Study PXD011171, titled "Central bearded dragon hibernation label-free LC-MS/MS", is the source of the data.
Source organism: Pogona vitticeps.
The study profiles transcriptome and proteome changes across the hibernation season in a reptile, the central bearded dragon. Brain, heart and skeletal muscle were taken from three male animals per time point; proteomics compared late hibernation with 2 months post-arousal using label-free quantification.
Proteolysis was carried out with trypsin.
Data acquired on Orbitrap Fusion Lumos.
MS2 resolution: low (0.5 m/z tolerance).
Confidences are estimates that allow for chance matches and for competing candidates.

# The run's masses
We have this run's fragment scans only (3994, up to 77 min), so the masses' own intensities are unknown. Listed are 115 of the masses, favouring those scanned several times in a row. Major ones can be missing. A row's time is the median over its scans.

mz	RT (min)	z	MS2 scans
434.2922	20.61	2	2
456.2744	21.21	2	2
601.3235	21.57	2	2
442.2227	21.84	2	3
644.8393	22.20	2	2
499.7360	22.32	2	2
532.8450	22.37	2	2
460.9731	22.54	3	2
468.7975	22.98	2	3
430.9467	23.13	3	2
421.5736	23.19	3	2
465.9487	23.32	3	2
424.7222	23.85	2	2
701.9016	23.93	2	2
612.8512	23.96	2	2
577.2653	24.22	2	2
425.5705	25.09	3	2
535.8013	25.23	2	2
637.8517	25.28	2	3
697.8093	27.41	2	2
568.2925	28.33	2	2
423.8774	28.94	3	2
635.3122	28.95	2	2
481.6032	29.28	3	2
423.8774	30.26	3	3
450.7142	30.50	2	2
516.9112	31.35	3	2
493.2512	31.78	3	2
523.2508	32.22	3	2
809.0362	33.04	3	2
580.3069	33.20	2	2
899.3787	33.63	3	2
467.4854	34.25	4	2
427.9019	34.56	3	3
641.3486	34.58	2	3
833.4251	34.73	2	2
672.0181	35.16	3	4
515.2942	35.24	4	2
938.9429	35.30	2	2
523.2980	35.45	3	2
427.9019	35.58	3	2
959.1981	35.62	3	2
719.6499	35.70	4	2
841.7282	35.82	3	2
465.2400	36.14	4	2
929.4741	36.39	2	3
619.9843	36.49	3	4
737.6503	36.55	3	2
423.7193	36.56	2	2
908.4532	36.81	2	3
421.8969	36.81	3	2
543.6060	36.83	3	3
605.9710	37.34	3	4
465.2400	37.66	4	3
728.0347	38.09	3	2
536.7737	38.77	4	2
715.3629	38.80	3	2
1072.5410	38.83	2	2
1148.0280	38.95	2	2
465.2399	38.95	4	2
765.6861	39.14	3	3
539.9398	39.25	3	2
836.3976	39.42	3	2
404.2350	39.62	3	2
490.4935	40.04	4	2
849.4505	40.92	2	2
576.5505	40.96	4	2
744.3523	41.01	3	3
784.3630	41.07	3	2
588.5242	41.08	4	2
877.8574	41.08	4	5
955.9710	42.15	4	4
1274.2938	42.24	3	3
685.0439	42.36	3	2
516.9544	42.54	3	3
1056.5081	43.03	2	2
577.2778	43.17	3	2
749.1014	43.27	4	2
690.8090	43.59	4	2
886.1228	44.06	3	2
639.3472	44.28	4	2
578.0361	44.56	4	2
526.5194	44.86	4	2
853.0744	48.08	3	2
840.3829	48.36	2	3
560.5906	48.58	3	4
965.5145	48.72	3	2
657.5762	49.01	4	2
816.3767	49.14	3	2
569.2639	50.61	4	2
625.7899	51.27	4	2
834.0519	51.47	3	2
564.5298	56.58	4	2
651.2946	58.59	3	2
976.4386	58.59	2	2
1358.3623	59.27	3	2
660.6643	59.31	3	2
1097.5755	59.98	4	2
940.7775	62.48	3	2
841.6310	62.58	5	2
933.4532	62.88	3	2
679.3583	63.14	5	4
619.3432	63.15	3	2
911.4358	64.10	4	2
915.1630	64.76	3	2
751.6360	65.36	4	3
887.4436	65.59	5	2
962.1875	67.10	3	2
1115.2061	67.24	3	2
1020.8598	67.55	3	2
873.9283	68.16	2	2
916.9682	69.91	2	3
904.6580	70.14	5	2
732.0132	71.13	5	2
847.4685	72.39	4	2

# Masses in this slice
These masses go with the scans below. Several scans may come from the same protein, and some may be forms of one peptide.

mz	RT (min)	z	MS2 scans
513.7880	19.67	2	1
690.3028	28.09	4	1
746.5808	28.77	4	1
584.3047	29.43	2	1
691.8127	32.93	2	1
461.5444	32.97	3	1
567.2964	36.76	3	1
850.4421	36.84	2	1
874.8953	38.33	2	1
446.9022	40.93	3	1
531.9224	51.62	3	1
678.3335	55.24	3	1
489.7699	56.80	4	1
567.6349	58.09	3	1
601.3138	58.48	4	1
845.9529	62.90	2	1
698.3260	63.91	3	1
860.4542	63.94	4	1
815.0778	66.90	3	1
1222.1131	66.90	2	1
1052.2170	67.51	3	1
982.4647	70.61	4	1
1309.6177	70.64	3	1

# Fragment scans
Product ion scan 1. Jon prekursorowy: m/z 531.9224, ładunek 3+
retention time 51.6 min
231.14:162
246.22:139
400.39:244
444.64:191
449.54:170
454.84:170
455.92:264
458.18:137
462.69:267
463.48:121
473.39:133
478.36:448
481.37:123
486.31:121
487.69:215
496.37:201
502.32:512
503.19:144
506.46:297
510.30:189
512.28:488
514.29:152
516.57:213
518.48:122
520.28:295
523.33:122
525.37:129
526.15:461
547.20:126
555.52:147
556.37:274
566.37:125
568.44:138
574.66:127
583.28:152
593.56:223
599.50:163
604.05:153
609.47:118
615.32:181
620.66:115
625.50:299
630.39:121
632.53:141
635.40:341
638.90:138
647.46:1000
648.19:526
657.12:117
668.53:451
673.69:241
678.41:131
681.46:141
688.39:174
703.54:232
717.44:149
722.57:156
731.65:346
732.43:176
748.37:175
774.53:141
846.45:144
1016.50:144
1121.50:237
Candidates, best first:
1. MNVKDEELDEMLK	99%
From: Myosin regulatory light chain 2, atrial isoform (MYL7, A0A6J0UJ33)
Fragment ions: b2 246.22 | b4 473.39 | y4 520.28 | parent-H2O^3 526.15 | y10^2 625.50 | y5 635.40 | b6 717.44 | y12^2 731.65 | y6 748.37 | b7 846.45 | y9 1121.50

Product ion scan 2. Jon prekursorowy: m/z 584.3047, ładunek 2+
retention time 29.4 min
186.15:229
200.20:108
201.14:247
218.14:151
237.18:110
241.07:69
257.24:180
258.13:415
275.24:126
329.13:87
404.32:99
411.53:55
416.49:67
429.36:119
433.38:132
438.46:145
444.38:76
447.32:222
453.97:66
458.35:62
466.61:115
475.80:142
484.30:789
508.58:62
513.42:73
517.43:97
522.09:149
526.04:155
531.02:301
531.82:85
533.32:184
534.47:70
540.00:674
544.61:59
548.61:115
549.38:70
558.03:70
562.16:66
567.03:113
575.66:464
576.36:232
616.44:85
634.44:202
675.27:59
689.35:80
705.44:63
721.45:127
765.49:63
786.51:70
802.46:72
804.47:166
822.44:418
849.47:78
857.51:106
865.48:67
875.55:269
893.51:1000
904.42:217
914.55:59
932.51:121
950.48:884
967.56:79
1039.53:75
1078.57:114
Candidates, best first:
1. KKFETSTAGQA	99%
From: Troponin I, cardiac muscle (TNNI3, A0ABM5EI20)
Fragment ions: y2-H2O 200.20 | y2-NH3 201.14 | y2 218.14 | b2 257.24 | y3-NH3 258.13 | y3 275.24 | y4-NH3 329.13 | b3 404.32 | y5 447.32 | b9^2 475.80 | b4 533.32 | b4+i 534.47 | b10^2 540.00 | parent-H2O^2 575.66 | b5-H2O 616.44 | b5 634.44 | b6 721.45 | b7-H2O 804.47 | b7 822.44 | a8 865.48 | b8-H2O 875.55 | b8 893.51 | b9-H2O 932.51 | b9 950.48 | y10 1039.53 | b10 1078.57

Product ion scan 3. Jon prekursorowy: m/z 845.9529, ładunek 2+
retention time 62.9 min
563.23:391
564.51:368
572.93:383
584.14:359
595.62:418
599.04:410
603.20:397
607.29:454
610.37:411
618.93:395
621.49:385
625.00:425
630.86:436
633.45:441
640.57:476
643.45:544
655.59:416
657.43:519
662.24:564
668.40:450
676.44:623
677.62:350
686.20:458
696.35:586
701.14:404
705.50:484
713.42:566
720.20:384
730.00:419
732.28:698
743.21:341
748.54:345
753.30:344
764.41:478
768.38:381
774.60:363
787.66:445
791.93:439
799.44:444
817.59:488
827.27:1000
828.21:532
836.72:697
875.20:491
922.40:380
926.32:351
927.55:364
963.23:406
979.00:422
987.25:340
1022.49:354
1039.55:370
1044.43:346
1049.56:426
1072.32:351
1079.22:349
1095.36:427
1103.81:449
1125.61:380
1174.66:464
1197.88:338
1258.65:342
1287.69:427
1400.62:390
Candidates, best first:
1. VRLSADAMMQALLGSK	90%
From: Troponin I, cardiac muscle (TNNI3, A0ABM5EI20)
Fragment ions: b7 713.42 | y10 1049.56 | b11 1174.66 | b12 1287.69

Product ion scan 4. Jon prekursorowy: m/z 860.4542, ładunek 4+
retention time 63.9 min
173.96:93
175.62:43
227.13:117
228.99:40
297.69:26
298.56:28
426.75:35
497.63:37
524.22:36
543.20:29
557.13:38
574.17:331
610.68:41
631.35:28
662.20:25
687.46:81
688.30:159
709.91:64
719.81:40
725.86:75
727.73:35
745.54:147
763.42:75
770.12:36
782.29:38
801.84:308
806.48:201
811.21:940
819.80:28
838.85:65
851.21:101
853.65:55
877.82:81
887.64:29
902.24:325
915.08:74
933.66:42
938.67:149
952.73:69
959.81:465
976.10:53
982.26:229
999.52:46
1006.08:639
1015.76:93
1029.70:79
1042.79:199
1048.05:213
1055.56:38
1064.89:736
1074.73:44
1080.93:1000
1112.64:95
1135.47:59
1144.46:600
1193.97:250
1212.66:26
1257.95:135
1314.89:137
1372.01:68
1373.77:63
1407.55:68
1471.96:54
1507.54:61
Candidates, best first:
1. TVPQAEALDKVC[Carbamidomethyl]PIDTVIDLDVPFETIRQR	99%
From: GTP:AMP phosphotransferase AK3, mitochondrial (AK3, A0ABM5FS64)
Fragment ions: y11^2 687.46 | y18^3 709.91 | y13^2 801.84 | y14^2 851.21 | y24^3 938.67 | b18^2 976.10 | y17^2 1015.76 | y27^3 1048.05 | y19^2 1144.46 | y20^2 1193.97 | y21^2 1257.95 | y23^2 1372.01 | y11 1373.77 | y24^2 1407.55 | y25^2 1471.96 | y26^2 1507.54

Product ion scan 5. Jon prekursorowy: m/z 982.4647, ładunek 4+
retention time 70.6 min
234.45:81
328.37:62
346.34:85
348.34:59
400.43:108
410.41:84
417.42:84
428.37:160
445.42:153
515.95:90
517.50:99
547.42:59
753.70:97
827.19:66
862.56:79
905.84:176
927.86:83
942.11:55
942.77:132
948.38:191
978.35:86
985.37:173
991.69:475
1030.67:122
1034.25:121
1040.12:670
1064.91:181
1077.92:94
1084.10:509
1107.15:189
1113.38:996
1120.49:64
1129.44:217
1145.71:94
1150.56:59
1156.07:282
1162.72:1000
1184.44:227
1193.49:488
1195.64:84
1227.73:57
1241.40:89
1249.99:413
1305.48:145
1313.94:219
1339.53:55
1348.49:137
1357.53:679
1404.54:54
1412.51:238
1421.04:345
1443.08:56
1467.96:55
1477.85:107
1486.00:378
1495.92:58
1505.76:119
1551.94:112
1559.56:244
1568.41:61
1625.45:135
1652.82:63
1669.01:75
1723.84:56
Candidates, best first:
1. GSSNVFSMFEQSQIQEFKEAFSC[Carbamidomethyl]IDQNRDGIISK	99%
From: Myosin regulatory light chain 2, atrial isoform (MYL7, A0A6J0UJ33)
Fragment ions: b4 346.34 | b5 445.42 | y9^2 515.95 | y5 517.50 | y14^2 827.19 | y15^2 862.56 | parent-H2O^4 978.35 | y9 1030.67 | y26^3 1040.12 | y18^2 1064.91 | y10 1145.71 | y20^2 1193.49 | y21^2 1249.99 | y22^2 1313.94 | y23^2 1357.53 | b13-NH3 or y24-H2O^2 1412.51 | y24^2 1421.04 | y25^2 1486.00 | y13 1505.76 | y26^2 1559.56 | y15 1723.84

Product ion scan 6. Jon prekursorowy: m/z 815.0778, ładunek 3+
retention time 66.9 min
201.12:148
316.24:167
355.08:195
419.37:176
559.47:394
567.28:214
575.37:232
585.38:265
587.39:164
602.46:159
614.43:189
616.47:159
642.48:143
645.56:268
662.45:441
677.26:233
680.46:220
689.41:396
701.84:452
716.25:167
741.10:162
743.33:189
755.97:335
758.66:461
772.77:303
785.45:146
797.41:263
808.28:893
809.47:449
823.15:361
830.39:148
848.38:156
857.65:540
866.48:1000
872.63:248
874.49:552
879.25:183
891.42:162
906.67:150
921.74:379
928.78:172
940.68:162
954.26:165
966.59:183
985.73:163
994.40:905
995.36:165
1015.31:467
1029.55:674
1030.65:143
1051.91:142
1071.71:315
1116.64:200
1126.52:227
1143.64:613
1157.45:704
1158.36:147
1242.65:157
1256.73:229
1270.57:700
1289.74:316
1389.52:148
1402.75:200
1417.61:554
Candidates, best first:
1. TVDIGVISSEDALNYGFSGVMLR	99%
From: NADH dehydrogenase [ubiquinone] iron-sulfur protein 2, mitochondrial (NDUFS2, A0A6J0TWV7)
Fragment ions: b2 201.12 | b3 316.24 | y3 419.37 | b6-H2O 567.28 | y5 575.37 | b6 585.38 | y6 662.45 | b7-H2O 680.46 | b8 785.45 | y15^2 830.39 | y8 866.48 | b9 872.63 | b17^2 891.42 | y9 1029.55 | y9+i 1030.65 | b11 1116.64 | y10 1143.64 | y11 1256.73

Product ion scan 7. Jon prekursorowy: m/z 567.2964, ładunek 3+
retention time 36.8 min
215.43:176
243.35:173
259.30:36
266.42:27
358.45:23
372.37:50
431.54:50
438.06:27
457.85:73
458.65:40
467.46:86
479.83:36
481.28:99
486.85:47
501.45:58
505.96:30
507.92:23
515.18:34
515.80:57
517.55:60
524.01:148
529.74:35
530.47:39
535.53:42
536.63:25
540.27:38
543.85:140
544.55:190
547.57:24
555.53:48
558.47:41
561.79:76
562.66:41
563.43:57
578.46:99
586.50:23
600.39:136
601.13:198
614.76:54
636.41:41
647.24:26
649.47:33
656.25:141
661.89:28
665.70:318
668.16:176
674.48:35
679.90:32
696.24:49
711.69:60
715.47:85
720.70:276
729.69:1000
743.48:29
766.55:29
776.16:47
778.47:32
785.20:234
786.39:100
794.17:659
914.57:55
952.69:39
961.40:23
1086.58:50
Candidates, best first:
1. IEEELGDKAHFAGRK	99%
From: Beta-enolase (ENO3, A0ABM5EJR9)
Fragment ions: b2 243.35 | b3 372.37 | y4 431.54 | b4 501.45 | y14-H2O^3 or y14-NH3^3 524.01 | y10^2 543.85 | y5 578.46 | y11^2 600.39 | y12-H2O^2 or y12-NH3^2 656.25 | y6 715.47 | y13-H2O^2 720.70 | y13^2 729.69 | y14-H2O^2 785.20 | y14^2 794.17 | y10 1086.58

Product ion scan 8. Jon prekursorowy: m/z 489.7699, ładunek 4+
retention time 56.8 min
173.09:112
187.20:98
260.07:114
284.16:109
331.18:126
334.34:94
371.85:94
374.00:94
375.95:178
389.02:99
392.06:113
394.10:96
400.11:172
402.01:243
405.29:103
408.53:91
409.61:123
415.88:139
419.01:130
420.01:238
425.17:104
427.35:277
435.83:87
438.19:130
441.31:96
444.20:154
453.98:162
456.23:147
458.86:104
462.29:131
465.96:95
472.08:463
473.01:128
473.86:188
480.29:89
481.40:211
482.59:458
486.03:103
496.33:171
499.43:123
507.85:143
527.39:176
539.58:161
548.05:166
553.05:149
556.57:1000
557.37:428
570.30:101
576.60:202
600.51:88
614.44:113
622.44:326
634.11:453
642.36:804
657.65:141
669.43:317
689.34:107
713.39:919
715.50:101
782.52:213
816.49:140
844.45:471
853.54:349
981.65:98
Candidates, best first:
1. VRLSADAMMQALLGSKHK	99%
From: Troponin I, cardiac muscle (TNNI3, A0ABM5EI20)
Fragment ions: y2 284.16 | y8^2 427.35 | b4 456.23 | y4 or a5 499.43 | b5 527.39 | y10^2 or y5 556.57 | y11^2 622.44 | b6 642.36 | y6 669.43 | b7 713.39 | y13^2 715.50 | y7 782.52 | a8 816.49 | b8 844.45 | y8 853.54 | y9 981.65

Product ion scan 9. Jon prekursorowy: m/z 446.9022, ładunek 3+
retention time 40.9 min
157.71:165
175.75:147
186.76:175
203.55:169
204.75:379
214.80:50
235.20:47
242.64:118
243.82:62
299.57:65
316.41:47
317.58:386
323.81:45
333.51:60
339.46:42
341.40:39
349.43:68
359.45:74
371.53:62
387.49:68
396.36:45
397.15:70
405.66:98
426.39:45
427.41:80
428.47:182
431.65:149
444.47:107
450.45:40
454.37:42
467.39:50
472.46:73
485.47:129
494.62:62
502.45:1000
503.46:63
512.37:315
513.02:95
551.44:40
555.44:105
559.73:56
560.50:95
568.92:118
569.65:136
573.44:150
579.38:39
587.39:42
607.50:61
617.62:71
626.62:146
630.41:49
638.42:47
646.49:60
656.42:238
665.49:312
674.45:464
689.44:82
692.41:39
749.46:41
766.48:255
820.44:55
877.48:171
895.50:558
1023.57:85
Candidates, best first:
1. SDLKETYGQLGK	99%
From: Myosin regulatory light chain 2, atrial isoform (MYL7, A0A6J0UJ33)
Fragment ions: b3 316.41 | y3 317.58 | y6^2 333.51 | b4-H2O 426.39 | b4-NH3 or y4-H2O 427.41 | y4-NH3 428.47 | b4 444.47 | y5-NH3 485.47 | y5 502.45 | y5+i 503.46 | b5-H2O 555.44 | b5 573.44 | y11^2 626.62 | b6-H2O 656.42 | y6 665.49 | b6 674.45 | y7 766.48 | b8-NH3 or y8-H2O 877.48 | y8 895.50 | y9 1023.57

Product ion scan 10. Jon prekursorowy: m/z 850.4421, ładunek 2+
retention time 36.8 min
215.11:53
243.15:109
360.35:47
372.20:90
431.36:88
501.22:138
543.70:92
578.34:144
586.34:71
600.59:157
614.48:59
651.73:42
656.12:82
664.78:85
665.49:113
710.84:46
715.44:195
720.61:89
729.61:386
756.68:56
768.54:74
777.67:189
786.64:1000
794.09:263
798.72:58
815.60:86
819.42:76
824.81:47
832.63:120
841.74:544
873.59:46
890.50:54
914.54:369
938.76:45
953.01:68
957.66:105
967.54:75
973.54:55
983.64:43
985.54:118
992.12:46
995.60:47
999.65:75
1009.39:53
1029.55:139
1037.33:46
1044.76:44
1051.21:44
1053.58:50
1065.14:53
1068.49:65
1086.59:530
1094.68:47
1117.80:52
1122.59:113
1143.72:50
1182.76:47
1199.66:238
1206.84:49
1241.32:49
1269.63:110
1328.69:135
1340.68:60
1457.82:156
The same neutral mass as scan 7, at another charge and at about the same time. The peaks in common include that scan's y4, y5, y6, y10, y10^2, y11^2, y13^2 and y14^2.
Candidates, best first:
1. IEEELGDKAHFAGRK	99%
From: Beta-enolase (ENO3, A0ABM5EJR9)
Fragment ions: a2 215.11 | b2 243.15 | y3 360.35 | b3 372.20 | y4 431.36 | b4 501.22 | y10^2 543.70 | y5 578.34 | a5 586.34 | y11^2 600.59 | y12^2 664.78 | y6 715.44 | y13-H2O^2 720.61 | y13^2 729.61 | b14^2 777.67 | y7 786.64 | y14^2 794.09 | parent-H2O^2 841.74 | y8 914.54 | b9-H2O 967.54 | b9 985.54 | y9 1029.55 | y10 1086.59 | b10 1122.59 | y11-NH3 1182.76 | y11 1199.66 | b11 1269.63 | y12 1328.69 | b12 1340.68 | y13 1457.82

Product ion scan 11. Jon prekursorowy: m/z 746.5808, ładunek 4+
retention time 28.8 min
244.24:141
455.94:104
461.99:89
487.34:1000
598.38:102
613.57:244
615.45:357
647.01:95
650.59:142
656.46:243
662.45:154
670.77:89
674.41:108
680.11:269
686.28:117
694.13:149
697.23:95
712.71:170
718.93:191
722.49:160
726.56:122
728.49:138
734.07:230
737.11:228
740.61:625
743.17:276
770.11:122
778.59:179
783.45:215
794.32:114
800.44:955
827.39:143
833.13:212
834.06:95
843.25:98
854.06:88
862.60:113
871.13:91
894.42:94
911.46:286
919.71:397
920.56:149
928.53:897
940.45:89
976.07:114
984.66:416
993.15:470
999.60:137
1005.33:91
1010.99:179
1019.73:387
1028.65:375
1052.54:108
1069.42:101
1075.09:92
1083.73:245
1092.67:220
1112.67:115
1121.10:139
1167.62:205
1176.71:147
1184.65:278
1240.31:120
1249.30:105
Candidates, best first:
1. QPREEGNEEDKENQGDEAQGQQPSQR	99%
From: Y-box-binding protein 1 (YBX1, A0ABM5EL48)
Fragment ions: y4^2 244.24 | y4 487.34 | y5-NH3 598.38 | y5 615.45 | b13^2 778.59 | y7-NH3 or a7 783.45 | y7 800.44 | b15^2 871.13 | y8-NH3 911.46 | y8 928.53 | b8 940.45 | b17^2 993.15 | y9 999.60 | b18-H2O^2 1019.73 | b18^2 1028.65 | b9 1069.42 | b19^2 1092.67 | b20^2 1121.10 | b22^2 1249.30

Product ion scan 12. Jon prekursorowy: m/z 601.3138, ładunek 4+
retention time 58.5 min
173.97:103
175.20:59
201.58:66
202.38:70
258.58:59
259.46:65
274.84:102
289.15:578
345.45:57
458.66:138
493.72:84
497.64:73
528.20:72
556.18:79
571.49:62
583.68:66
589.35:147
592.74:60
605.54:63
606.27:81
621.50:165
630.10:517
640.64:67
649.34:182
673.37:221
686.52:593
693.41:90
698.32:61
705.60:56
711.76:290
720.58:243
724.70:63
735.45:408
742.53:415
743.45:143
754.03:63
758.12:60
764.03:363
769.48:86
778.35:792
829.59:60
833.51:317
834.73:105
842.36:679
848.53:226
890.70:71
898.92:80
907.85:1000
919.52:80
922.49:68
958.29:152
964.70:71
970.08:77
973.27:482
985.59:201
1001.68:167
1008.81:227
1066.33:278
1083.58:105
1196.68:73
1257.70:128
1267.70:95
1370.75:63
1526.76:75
Candidates, best first:
1. LSADAMMQALLGSKHKVSMDLR	99%
From: Troponin I, cardiac muscle (TNNI3, A0ABM5EI20)
Fragment ions: y3^2 202.38 | y8^2 493.72 | b6-H2O 571.49 | b6 589.35 | y16^3 605.54 | y5 621.50 | y17^3 649.34 | y6 720.58 | y13^2 742.53 | y21^3 764.03 | y14^2 or b15^2 778.35 | y15^2 or b16^2 842.36 | y7 or b8 848.53 | y16-H2O^2 898.92 | y16^2 907.85 | b9 919.52 | y17^2 973.27 | y8 985.59 | y18^2 1008.81 | y19^2 1066.33 | y11 1257.70 | y12 1370.75

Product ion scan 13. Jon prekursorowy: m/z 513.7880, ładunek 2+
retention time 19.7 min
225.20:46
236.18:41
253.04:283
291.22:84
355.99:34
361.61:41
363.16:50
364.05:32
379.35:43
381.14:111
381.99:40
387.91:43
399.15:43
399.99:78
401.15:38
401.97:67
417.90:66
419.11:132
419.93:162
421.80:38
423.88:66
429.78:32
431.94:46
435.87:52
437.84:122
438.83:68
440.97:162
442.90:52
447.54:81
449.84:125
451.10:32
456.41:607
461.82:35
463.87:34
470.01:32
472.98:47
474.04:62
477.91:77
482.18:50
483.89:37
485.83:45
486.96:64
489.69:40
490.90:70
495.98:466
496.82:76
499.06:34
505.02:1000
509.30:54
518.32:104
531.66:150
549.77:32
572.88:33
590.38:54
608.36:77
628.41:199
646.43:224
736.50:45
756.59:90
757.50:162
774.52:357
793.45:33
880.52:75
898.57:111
Candidates, best first:
1. [Gln->pyro-Glu]-QLRQAGVSGK	65%
From: Iron-responsive element-binding protein 2 (IREB2, A0ABM5EYR1), if the peptide is right
Fragment ions: b2 225.20 | y3 291.22 | b3-H2O 363.16 | b3 381.14 | b3+i 381.99 | b9^2 440.97 | parent-H2O^2 505.02 | b4 509.30 | y6 518.32 | y7-H2O 628.41 | y7 646.43 | b7 736.50 | b9 880.52 | y9-NH3 898.57

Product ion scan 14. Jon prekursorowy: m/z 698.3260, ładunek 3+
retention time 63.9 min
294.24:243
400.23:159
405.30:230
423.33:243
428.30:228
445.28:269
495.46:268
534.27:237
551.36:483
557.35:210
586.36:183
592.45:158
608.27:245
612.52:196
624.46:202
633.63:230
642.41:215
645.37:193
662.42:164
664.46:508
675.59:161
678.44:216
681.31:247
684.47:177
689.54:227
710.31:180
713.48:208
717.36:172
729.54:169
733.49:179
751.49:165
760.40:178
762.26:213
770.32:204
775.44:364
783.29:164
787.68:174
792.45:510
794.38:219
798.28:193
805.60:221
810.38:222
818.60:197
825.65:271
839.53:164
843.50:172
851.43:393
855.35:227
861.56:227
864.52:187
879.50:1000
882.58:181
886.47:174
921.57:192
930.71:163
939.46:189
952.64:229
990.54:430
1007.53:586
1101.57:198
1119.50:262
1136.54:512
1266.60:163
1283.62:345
Candidates, best first:
1. GSSNVFSMFEQSQIQEFK	99%
From: Myosin regulatory light chain 2, atrial isoform (MYL7, A0A6J0UJ33)
Fragment ions: y2 294.24 | y3-H2O 405.30 | y3 423.33 | b5 445.28 | y4-NH3 534.27 | y4 551.36 | b6 592.45 | y10^2 or b12-H2O^2 642.41 | y5 664.46 | y12^2 751.49 | y6-NH3 775.44 | y6 792.45 | b8 810.38 | y7 879.50 | b9-H2O 939.46 | y8-NH3 990.54 | y8 1007.53 | y9 1136.54 | y10-NH3 1266.60 | y10 1283.62

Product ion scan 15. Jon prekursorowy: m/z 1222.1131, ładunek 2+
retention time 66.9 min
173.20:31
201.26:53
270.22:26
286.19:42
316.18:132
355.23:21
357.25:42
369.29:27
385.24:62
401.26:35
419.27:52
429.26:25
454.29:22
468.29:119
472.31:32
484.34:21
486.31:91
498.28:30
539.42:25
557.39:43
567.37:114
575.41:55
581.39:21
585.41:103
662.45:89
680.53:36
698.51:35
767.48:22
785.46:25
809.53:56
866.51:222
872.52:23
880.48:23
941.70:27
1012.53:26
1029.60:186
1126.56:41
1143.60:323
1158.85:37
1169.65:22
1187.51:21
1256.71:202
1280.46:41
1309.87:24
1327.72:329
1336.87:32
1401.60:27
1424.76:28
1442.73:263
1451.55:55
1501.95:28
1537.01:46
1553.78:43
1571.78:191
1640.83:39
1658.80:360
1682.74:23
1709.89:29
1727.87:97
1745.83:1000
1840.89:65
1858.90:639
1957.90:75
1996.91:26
The same neutral mass as scan 6, at another charge and at about the same time. The peaks in common include that scan's b9, y3, y5, y6, y8, y9, y10 and y11.
Candidates, best first:
1. TVDIGVISSEDALNYGFSGVMLR	99%
From: NADH dehydrogenase [ubiquinone] iron-sulfur protein 2, mitochondrial (NDUFS2, A0A6J0TWV7)
Fragment ions: a2 173.20 | b2 201.26 | y2-H2O 270.22 | b3 316.18 | y3 419.27 | b4 429.26 | b5-H2O 468.29 | b5 486.31 | b6-H2O 567.37 | y5 575.41 | b6 585.41 | y6 662.45 | b7-H2O 680.53 | b7 698.51 | b8-H2O 767.48 | b8 785.46 | y7 809.53 | y8 866.51 | b9 872.52 | y9-NH3 1012.53 | y9 1029.60 | y10-NH3 1126.56 | y10 1143.60 | b12-H2O 1169.65 | b12 1187.51 | y11 1256.71 | y12 1327.72 | y13-H2O 1424.76 | y13 1442.73 | y14-H2O 1553.78 | y14 1571.78 | y15-H2O 1640.83 | y15 1658.80 | y16-H2O 1727.87 | y16 1745.83 | y17 1858.90 | y18 1957.90

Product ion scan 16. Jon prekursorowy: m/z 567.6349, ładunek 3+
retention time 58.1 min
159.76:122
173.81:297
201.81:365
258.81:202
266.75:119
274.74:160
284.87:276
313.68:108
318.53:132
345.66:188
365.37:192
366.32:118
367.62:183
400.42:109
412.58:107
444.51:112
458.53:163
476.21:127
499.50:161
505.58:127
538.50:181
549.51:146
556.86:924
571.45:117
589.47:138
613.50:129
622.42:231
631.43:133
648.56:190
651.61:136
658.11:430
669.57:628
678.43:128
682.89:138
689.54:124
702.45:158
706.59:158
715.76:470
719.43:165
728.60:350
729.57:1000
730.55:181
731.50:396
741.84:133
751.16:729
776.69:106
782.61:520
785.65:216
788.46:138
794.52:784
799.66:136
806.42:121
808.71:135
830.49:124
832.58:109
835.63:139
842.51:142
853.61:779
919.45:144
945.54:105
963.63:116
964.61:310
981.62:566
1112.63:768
Against scan 8, this peptide measures about 255.17 Da lighter. Shared peaks include that scan's y6, y7, y8, y9, y11^2 and y13^2. Shifted by that mass: that scan's b8 to 589.47 (b6 here).
Candidates, best first:
1. LSADAMMQALLGSKHK	99%
From: Troponin I, cardiac muscle (TNNI3, A0ABM5EI20)
Fragment ions: y4 499.50 | y10^2 556.86 | b6 589.47 | y11^2 622.42 | y12^2 658.11 | y6 669.57 | b7-H2O 702.45 | y13^2 715.76 | y14^2 751.16 | y7 782.61 | y15-H2O^2 785.65 | y15^2 794.52 | y8-H2O 835.63 | y8 853.61 | b9 919.45 | y9-H2O 963.63 | y9 981.62 | y10 1112.63

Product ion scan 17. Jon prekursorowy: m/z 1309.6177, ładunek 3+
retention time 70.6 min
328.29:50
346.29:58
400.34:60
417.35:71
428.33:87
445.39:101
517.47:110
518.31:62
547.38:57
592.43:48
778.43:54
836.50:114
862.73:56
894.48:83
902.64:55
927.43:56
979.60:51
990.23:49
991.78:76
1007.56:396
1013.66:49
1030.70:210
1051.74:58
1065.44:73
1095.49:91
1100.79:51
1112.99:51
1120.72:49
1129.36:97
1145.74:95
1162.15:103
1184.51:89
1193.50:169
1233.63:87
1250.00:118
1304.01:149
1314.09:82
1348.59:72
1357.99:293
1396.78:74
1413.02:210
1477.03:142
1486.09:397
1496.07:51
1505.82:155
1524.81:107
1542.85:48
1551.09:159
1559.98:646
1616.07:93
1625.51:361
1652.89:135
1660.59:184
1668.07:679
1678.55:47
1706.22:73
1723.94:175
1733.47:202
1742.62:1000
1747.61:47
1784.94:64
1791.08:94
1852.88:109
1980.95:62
Same neutral mass as scan 5, at another charge and at about the same time. Recurring here: scan 5's y10, y13, y15, y15^2, y20^2, y21^2, y22^2 and y25^2.
Candidates, best first:
1. GSSNVFSMFEQSQIQEFKEAFSC[Carbamidomethyl]IDQNRDGIISK	99%
From: Myosin regulatory light chain 2, atrial isoform (MYL7, A0A6J0UJ33)
Fragment ions: b4-H2O 328.29 | b4 346.29 | a5 417.35 | b5-NH3 428.33 | b5 445.39 | y5 517.47 | b6 592.43 | y15^2 862.73 | y8 902.64 | y9-NH3 1013.66 | y9 1030.70 | y19^2 or b20-H2O^2 1129.36 | y10 1145.74 | y20^2 1193.50 | y21^2 1250.00 | parent-H2O^3 1304.01 | y22^2 1314.09 | y25-H2O^2 1477.03 | y25^2 1486.09 | y13 1505.82 | b14-H2O 1524.81 | b14 1542.85 | y27-H2O^2 1616.07 | y14 1652.89 | y28^2 1668.07 | y15 1723.94 | b31^2 1791.08 | y16 1852.88 | y17 1980.95

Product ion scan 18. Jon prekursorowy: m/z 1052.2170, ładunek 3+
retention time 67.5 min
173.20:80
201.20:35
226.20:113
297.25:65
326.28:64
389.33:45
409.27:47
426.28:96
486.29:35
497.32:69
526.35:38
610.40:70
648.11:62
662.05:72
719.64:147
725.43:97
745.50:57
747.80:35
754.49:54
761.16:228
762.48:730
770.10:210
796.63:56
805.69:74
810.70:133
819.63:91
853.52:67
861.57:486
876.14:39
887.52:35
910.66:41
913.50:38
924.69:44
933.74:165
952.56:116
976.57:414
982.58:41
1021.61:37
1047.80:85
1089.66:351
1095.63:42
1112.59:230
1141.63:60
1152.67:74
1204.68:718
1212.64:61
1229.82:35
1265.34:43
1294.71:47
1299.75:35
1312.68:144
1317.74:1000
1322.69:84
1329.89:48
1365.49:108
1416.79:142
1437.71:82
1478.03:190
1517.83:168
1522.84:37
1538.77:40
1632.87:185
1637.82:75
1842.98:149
Against scan 4, the neutral mass is about 284.16 Da lighter. Shifted by that mass, divided by the ion's charge: that scan's y11 to 1089.66 (y9 here), y23^2 to 1229.82 (y21^2 here), y24^2 to 1265.34 (y22^2 here), y25^2 to 1329.89 (y23^2 here), y26^2 to 1365.49 (y24^2 here).
Candidates, best first:
1. TVPQAEALDKVC[Carbamidomethyl]PIDTVIDLDVPFETIR	99%
From: GTP:AMP phosphotransferase AK3, mitochondrial (AK3, A0ABM5FS64)
Fragment ions: a2 173.20 | b2 201.20 | y3 389.33 | b4-NH3 409.27 | b4 426.28 | b5 497.32 | y6-NH3 745.50 | y6 762.48 | b15^2 819.63 | y7 861.57 | y8 976.57 | y9 1089.66 | b11 1152.67 | y10 1204.68 | y21^2 1229.82 | y22^2 1265.34 | b12-H2O 1294.71 | y11-H2O 1299.75 | b12 1312.68 | y11 1317.74 | y23^2 1329.89 | y24^2 1365.49 | y12 1416.79 | y26^2 1478.03 | y13 1517.83 | b14 1522.84 | y14 1632.87 | b15 1637.82 | y16 1842.98

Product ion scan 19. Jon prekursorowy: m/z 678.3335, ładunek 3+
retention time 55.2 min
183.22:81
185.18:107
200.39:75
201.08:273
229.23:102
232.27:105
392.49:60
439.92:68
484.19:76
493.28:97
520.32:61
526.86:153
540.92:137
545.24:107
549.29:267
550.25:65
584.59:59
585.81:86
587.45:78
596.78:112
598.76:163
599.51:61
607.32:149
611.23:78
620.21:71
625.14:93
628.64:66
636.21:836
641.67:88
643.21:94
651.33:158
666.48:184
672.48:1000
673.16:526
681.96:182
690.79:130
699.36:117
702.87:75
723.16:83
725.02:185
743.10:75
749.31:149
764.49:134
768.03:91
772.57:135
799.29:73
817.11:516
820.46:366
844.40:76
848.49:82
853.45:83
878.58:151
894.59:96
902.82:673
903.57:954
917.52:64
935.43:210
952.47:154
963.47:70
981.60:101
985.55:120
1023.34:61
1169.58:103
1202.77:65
Candidates, best first:
1. EVGDWRKNIDALSGMEGR	99%
From: Troponin I, cardiac muscle (TNNI3, A0ABM5EI20)
Fragment ions: a2 or b4^2 201.08 | b2 229.23 | y2 232.27 | b8^2 493.28 | b9-H2O^2 540.92 | y14^3 545.24 | y5 549.29 | y5+i 550.25 | b5 587.45 | b10^2 607.32 | y6 636.21 | b11^2 643.21 | parent-H2O^3 672.48 | b12^2 699.36 | b13^2 743.10 | y7 749.31 | y14^2 817.11 | y8 820.46 | b7-H2O 853.45 | y16^2 902.82 | y9-H2O 917.52 | y9 935.43 | y17^2 952.47 | b8 985.55

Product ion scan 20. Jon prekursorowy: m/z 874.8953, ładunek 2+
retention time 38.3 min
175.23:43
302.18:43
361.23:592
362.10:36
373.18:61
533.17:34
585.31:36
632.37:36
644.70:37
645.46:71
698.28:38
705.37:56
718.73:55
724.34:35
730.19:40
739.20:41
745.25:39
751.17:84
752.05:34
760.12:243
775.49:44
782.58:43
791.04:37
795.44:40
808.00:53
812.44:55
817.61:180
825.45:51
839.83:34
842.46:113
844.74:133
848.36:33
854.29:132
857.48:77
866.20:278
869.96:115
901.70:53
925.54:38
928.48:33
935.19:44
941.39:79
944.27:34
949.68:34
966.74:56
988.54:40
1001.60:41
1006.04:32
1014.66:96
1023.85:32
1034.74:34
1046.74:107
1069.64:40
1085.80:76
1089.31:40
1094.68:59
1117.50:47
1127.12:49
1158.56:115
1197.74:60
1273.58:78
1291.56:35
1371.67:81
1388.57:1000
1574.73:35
Candidates, best first:
1. DDTEKENREVGDWR	98%
From: Troponin I, cardiac muscle (TNNI3, A0ABM5EI20)
Fragment ions: y1 175.23 | y2 361.23 | y2+i 362.10 | y4 533.17 | y5 632.37 | y12-H2O^2 751.17 | y12^2 760.12 | y13^2 817.61 | parent-H2O^2 866.20 | b8 988.54 | y8-NH3 1014.66 | b9 1117.50 | b11 1273.58 | b12-NH3 1371.67 | b12 1388.57 | b13 1574.73

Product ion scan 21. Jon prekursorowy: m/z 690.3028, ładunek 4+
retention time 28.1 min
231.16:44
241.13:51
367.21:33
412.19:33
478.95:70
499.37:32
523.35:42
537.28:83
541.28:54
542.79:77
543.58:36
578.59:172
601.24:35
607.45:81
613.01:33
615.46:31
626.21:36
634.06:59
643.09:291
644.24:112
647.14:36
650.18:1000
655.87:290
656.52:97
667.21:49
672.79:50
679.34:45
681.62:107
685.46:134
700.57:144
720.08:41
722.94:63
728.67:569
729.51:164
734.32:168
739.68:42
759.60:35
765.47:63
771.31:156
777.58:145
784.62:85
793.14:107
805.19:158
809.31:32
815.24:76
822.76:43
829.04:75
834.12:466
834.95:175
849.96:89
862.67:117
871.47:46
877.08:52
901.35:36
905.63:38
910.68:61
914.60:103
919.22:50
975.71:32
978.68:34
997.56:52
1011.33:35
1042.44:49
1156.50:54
Candidates, best first:
1. EEGNEEDKENQGDEAQGQQPSQRR	99%
From: Y-box-binding protein 1 (YBX1, A0ABM5EL48)
Fragment ions: a2 231.16 | b2-H2O 241.13 | b4-H2O 412.19 | b5-H2O 541.28 | y9^2 542.79 | y10^2 578.59 | y12^2 700.57 | y19^3 734.32 | y6 771.31 | y14^2 793.14 | y22^3 834.12 | y15^2 849.96 | y16^2 914.60 | y17^2 978.68 | b9-H2O 1042.44

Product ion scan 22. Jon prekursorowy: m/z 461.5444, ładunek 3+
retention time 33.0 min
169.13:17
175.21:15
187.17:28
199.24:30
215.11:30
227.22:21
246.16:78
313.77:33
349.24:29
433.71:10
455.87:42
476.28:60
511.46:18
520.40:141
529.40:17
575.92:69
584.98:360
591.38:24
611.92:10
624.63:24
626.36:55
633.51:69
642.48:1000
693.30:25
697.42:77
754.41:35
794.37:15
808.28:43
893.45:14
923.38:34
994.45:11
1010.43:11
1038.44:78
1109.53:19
Candidates, best first:
1. VDEERYDTEAR	99%
From: Troponin I, cardiac muscle (TNNI3, A0ABM5EI20)
Fragment ions: a2 187.17 | b2 215.11 | y2 246.16 | y4 476.28 | y8^2 520.40 | y9-H2O^2 575.92 | y9^2 584.98 | y5 591.38 | y10-H2O^2 633.51 | y10^2 642.48 | y6 754.41

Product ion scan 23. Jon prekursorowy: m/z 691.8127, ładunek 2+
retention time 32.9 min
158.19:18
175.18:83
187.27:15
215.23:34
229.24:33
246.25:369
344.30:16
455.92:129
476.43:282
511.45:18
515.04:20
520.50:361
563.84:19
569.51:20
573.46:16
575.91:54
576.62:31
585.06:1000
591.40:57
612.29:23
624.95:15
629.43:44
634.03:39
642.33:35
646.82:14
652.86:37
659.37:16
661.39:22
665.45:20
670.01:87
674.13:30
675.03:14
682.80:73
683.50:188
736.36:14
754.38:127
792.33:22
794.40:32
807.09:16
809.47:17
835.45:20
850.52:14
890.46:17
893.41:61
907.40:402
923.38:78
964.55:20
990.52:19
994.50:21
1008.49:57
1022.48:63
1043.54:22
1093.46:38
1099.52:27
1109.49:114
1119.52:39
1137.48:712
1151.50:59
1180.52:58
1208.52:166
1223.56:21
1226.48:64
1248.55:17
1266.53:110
The same neutral mass as scan 22, in a different charge state and at about the same time. Recurring here: scan 22's b2, y2, y4, y5, y6, y8^2, y9^2 and y10^2.
Candidates, best first:
1. VDEERYDTEAR	99%
From: Troponin I, cardiac muscle (TNNI3, A0ABM5EI20)
Fragment ions: y1 175.18 | b2 215.23 | y2-NH3 229.24 | y2 246.25 | y7^2 455.92 | y4 476.43 | y8^2 520.50 | y9-H2O^2 575.91 | y9^2 585.06 | y5 591.40 | b5-NH3 612.29 | b5 629.43 | y10^2 642.33 | parent-H2O^2 682.80 | y6 754.38 | b6 792.33 | y7-NH3 893.41 | b7 907.40 | b8 1008.49 | y8-NH3 1022.48 | a9 1109.49 | b9-H2O 1119.52 | b9 1137.48 | y9-NH3 1151.50 | a10 1180.52 | b10 1208.52 | y10-NH3 1266.53

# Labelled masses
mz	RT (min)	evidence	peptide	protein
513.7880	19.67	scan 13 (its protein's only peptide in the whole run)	[Gln->pyro-Glu]-QLRQAGVSGK (uncertain)	IREB2, if the peptide is right (rests on one peptide)
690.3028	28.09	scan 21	EEGNEEDKENQGDEAQGQQPSQRR	YBX1
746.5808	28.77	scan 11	QPREEGNEEDKENQGDEAQGQQPSQR	YBX1
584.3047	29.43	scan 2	KKFETSTAGQA	TNNI3
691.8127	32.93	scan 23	VDEERYDTEAR	TNNI3
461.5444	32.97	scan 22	VDEERYDTEAR	TNNI3
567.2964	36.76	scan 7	IEEELGDKAHFAGRK	ENO3
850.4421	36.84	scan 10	IEEELGDKAHFAGRK	ENO3
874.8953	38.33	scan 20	DDTEKENREVGDWR	TNNI3
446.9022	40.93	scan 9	SDLKETYGQLGK	MYL7
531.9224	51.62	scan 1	MNVKDEELDEMLK	MYL7
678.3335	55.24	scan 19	EVGDWRKNIDALSGMEGR	TNNI3
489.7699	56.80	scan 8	VRLSADAMMQALLGSKHK	TNNI3
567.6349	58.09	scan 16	LSADAMMQALLGSKHK	TNNI3
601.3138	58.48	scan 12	LSADAMMQALLGSKHKVSMDLR	TNNI3
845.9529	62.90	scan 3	VRLSADAMMQALLGSK	TNNI3
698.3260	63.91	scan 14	GSSNVFSMFEQSQIQEFK	MYL7
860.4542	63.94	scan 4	TVPQAEALDKVC[Carbamidomethyl]PIDTVIDLDVPFETIRQR	AK3
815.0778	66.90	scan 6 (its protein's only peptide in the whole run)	TVDIGVISSEDALNYGFSGVMLR	NDUFS2 (rests on one peptide)
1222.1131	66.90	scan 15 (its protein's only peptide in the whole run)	TVDIGVISSEDALNYGFSGVMLR	NDUFS2 (rests on one peptide)
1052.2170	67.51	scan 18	TVPQAEALDKVC[Carbamidomethyl]PIDTVIDLDVPFETIR	AK3
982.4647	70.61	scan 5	GSSNVFSMFEQSQIQEFKEAFSC[Carbamidomethyl]IDQNRDGIISK	MYL7
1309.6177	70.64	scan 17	GSSNVFSMFEQSQIQEFKEAFSC[Carbamidomethyl]IDQNRDGIISK	MYL7

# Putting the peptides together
- Scans 1, 5, 9, 14 and 17: 4 peptides of Myosin regulatory light chain 2, atrial isoform (MYL7, A0A6J0UJ33). These scans cover residues 18-76 of its 172 residues.
- Scans 2, 3, 8, 12, 16, 19, 20, 22 and 23: 8 peptides of Troponin I, cardiac muscle (TNNI3, A0ABM5EI20). These scans cover residues 141-151, 181-204, 213-238 and 240-250 of its 250 residues.
- Scans 4 and 18: 2 peptides of GTP:AMP phosphotransferase AK3, mitochondrial (AK3, A0ABM5FS64). These scans cover residues 95-124 of its 228 residues.
- Scans 11 and 21: 2 peptides of Y-box-binding protein 1 (YBX1, A0ABM5EL48). These scans cover residues 293-319 of its 363 residues.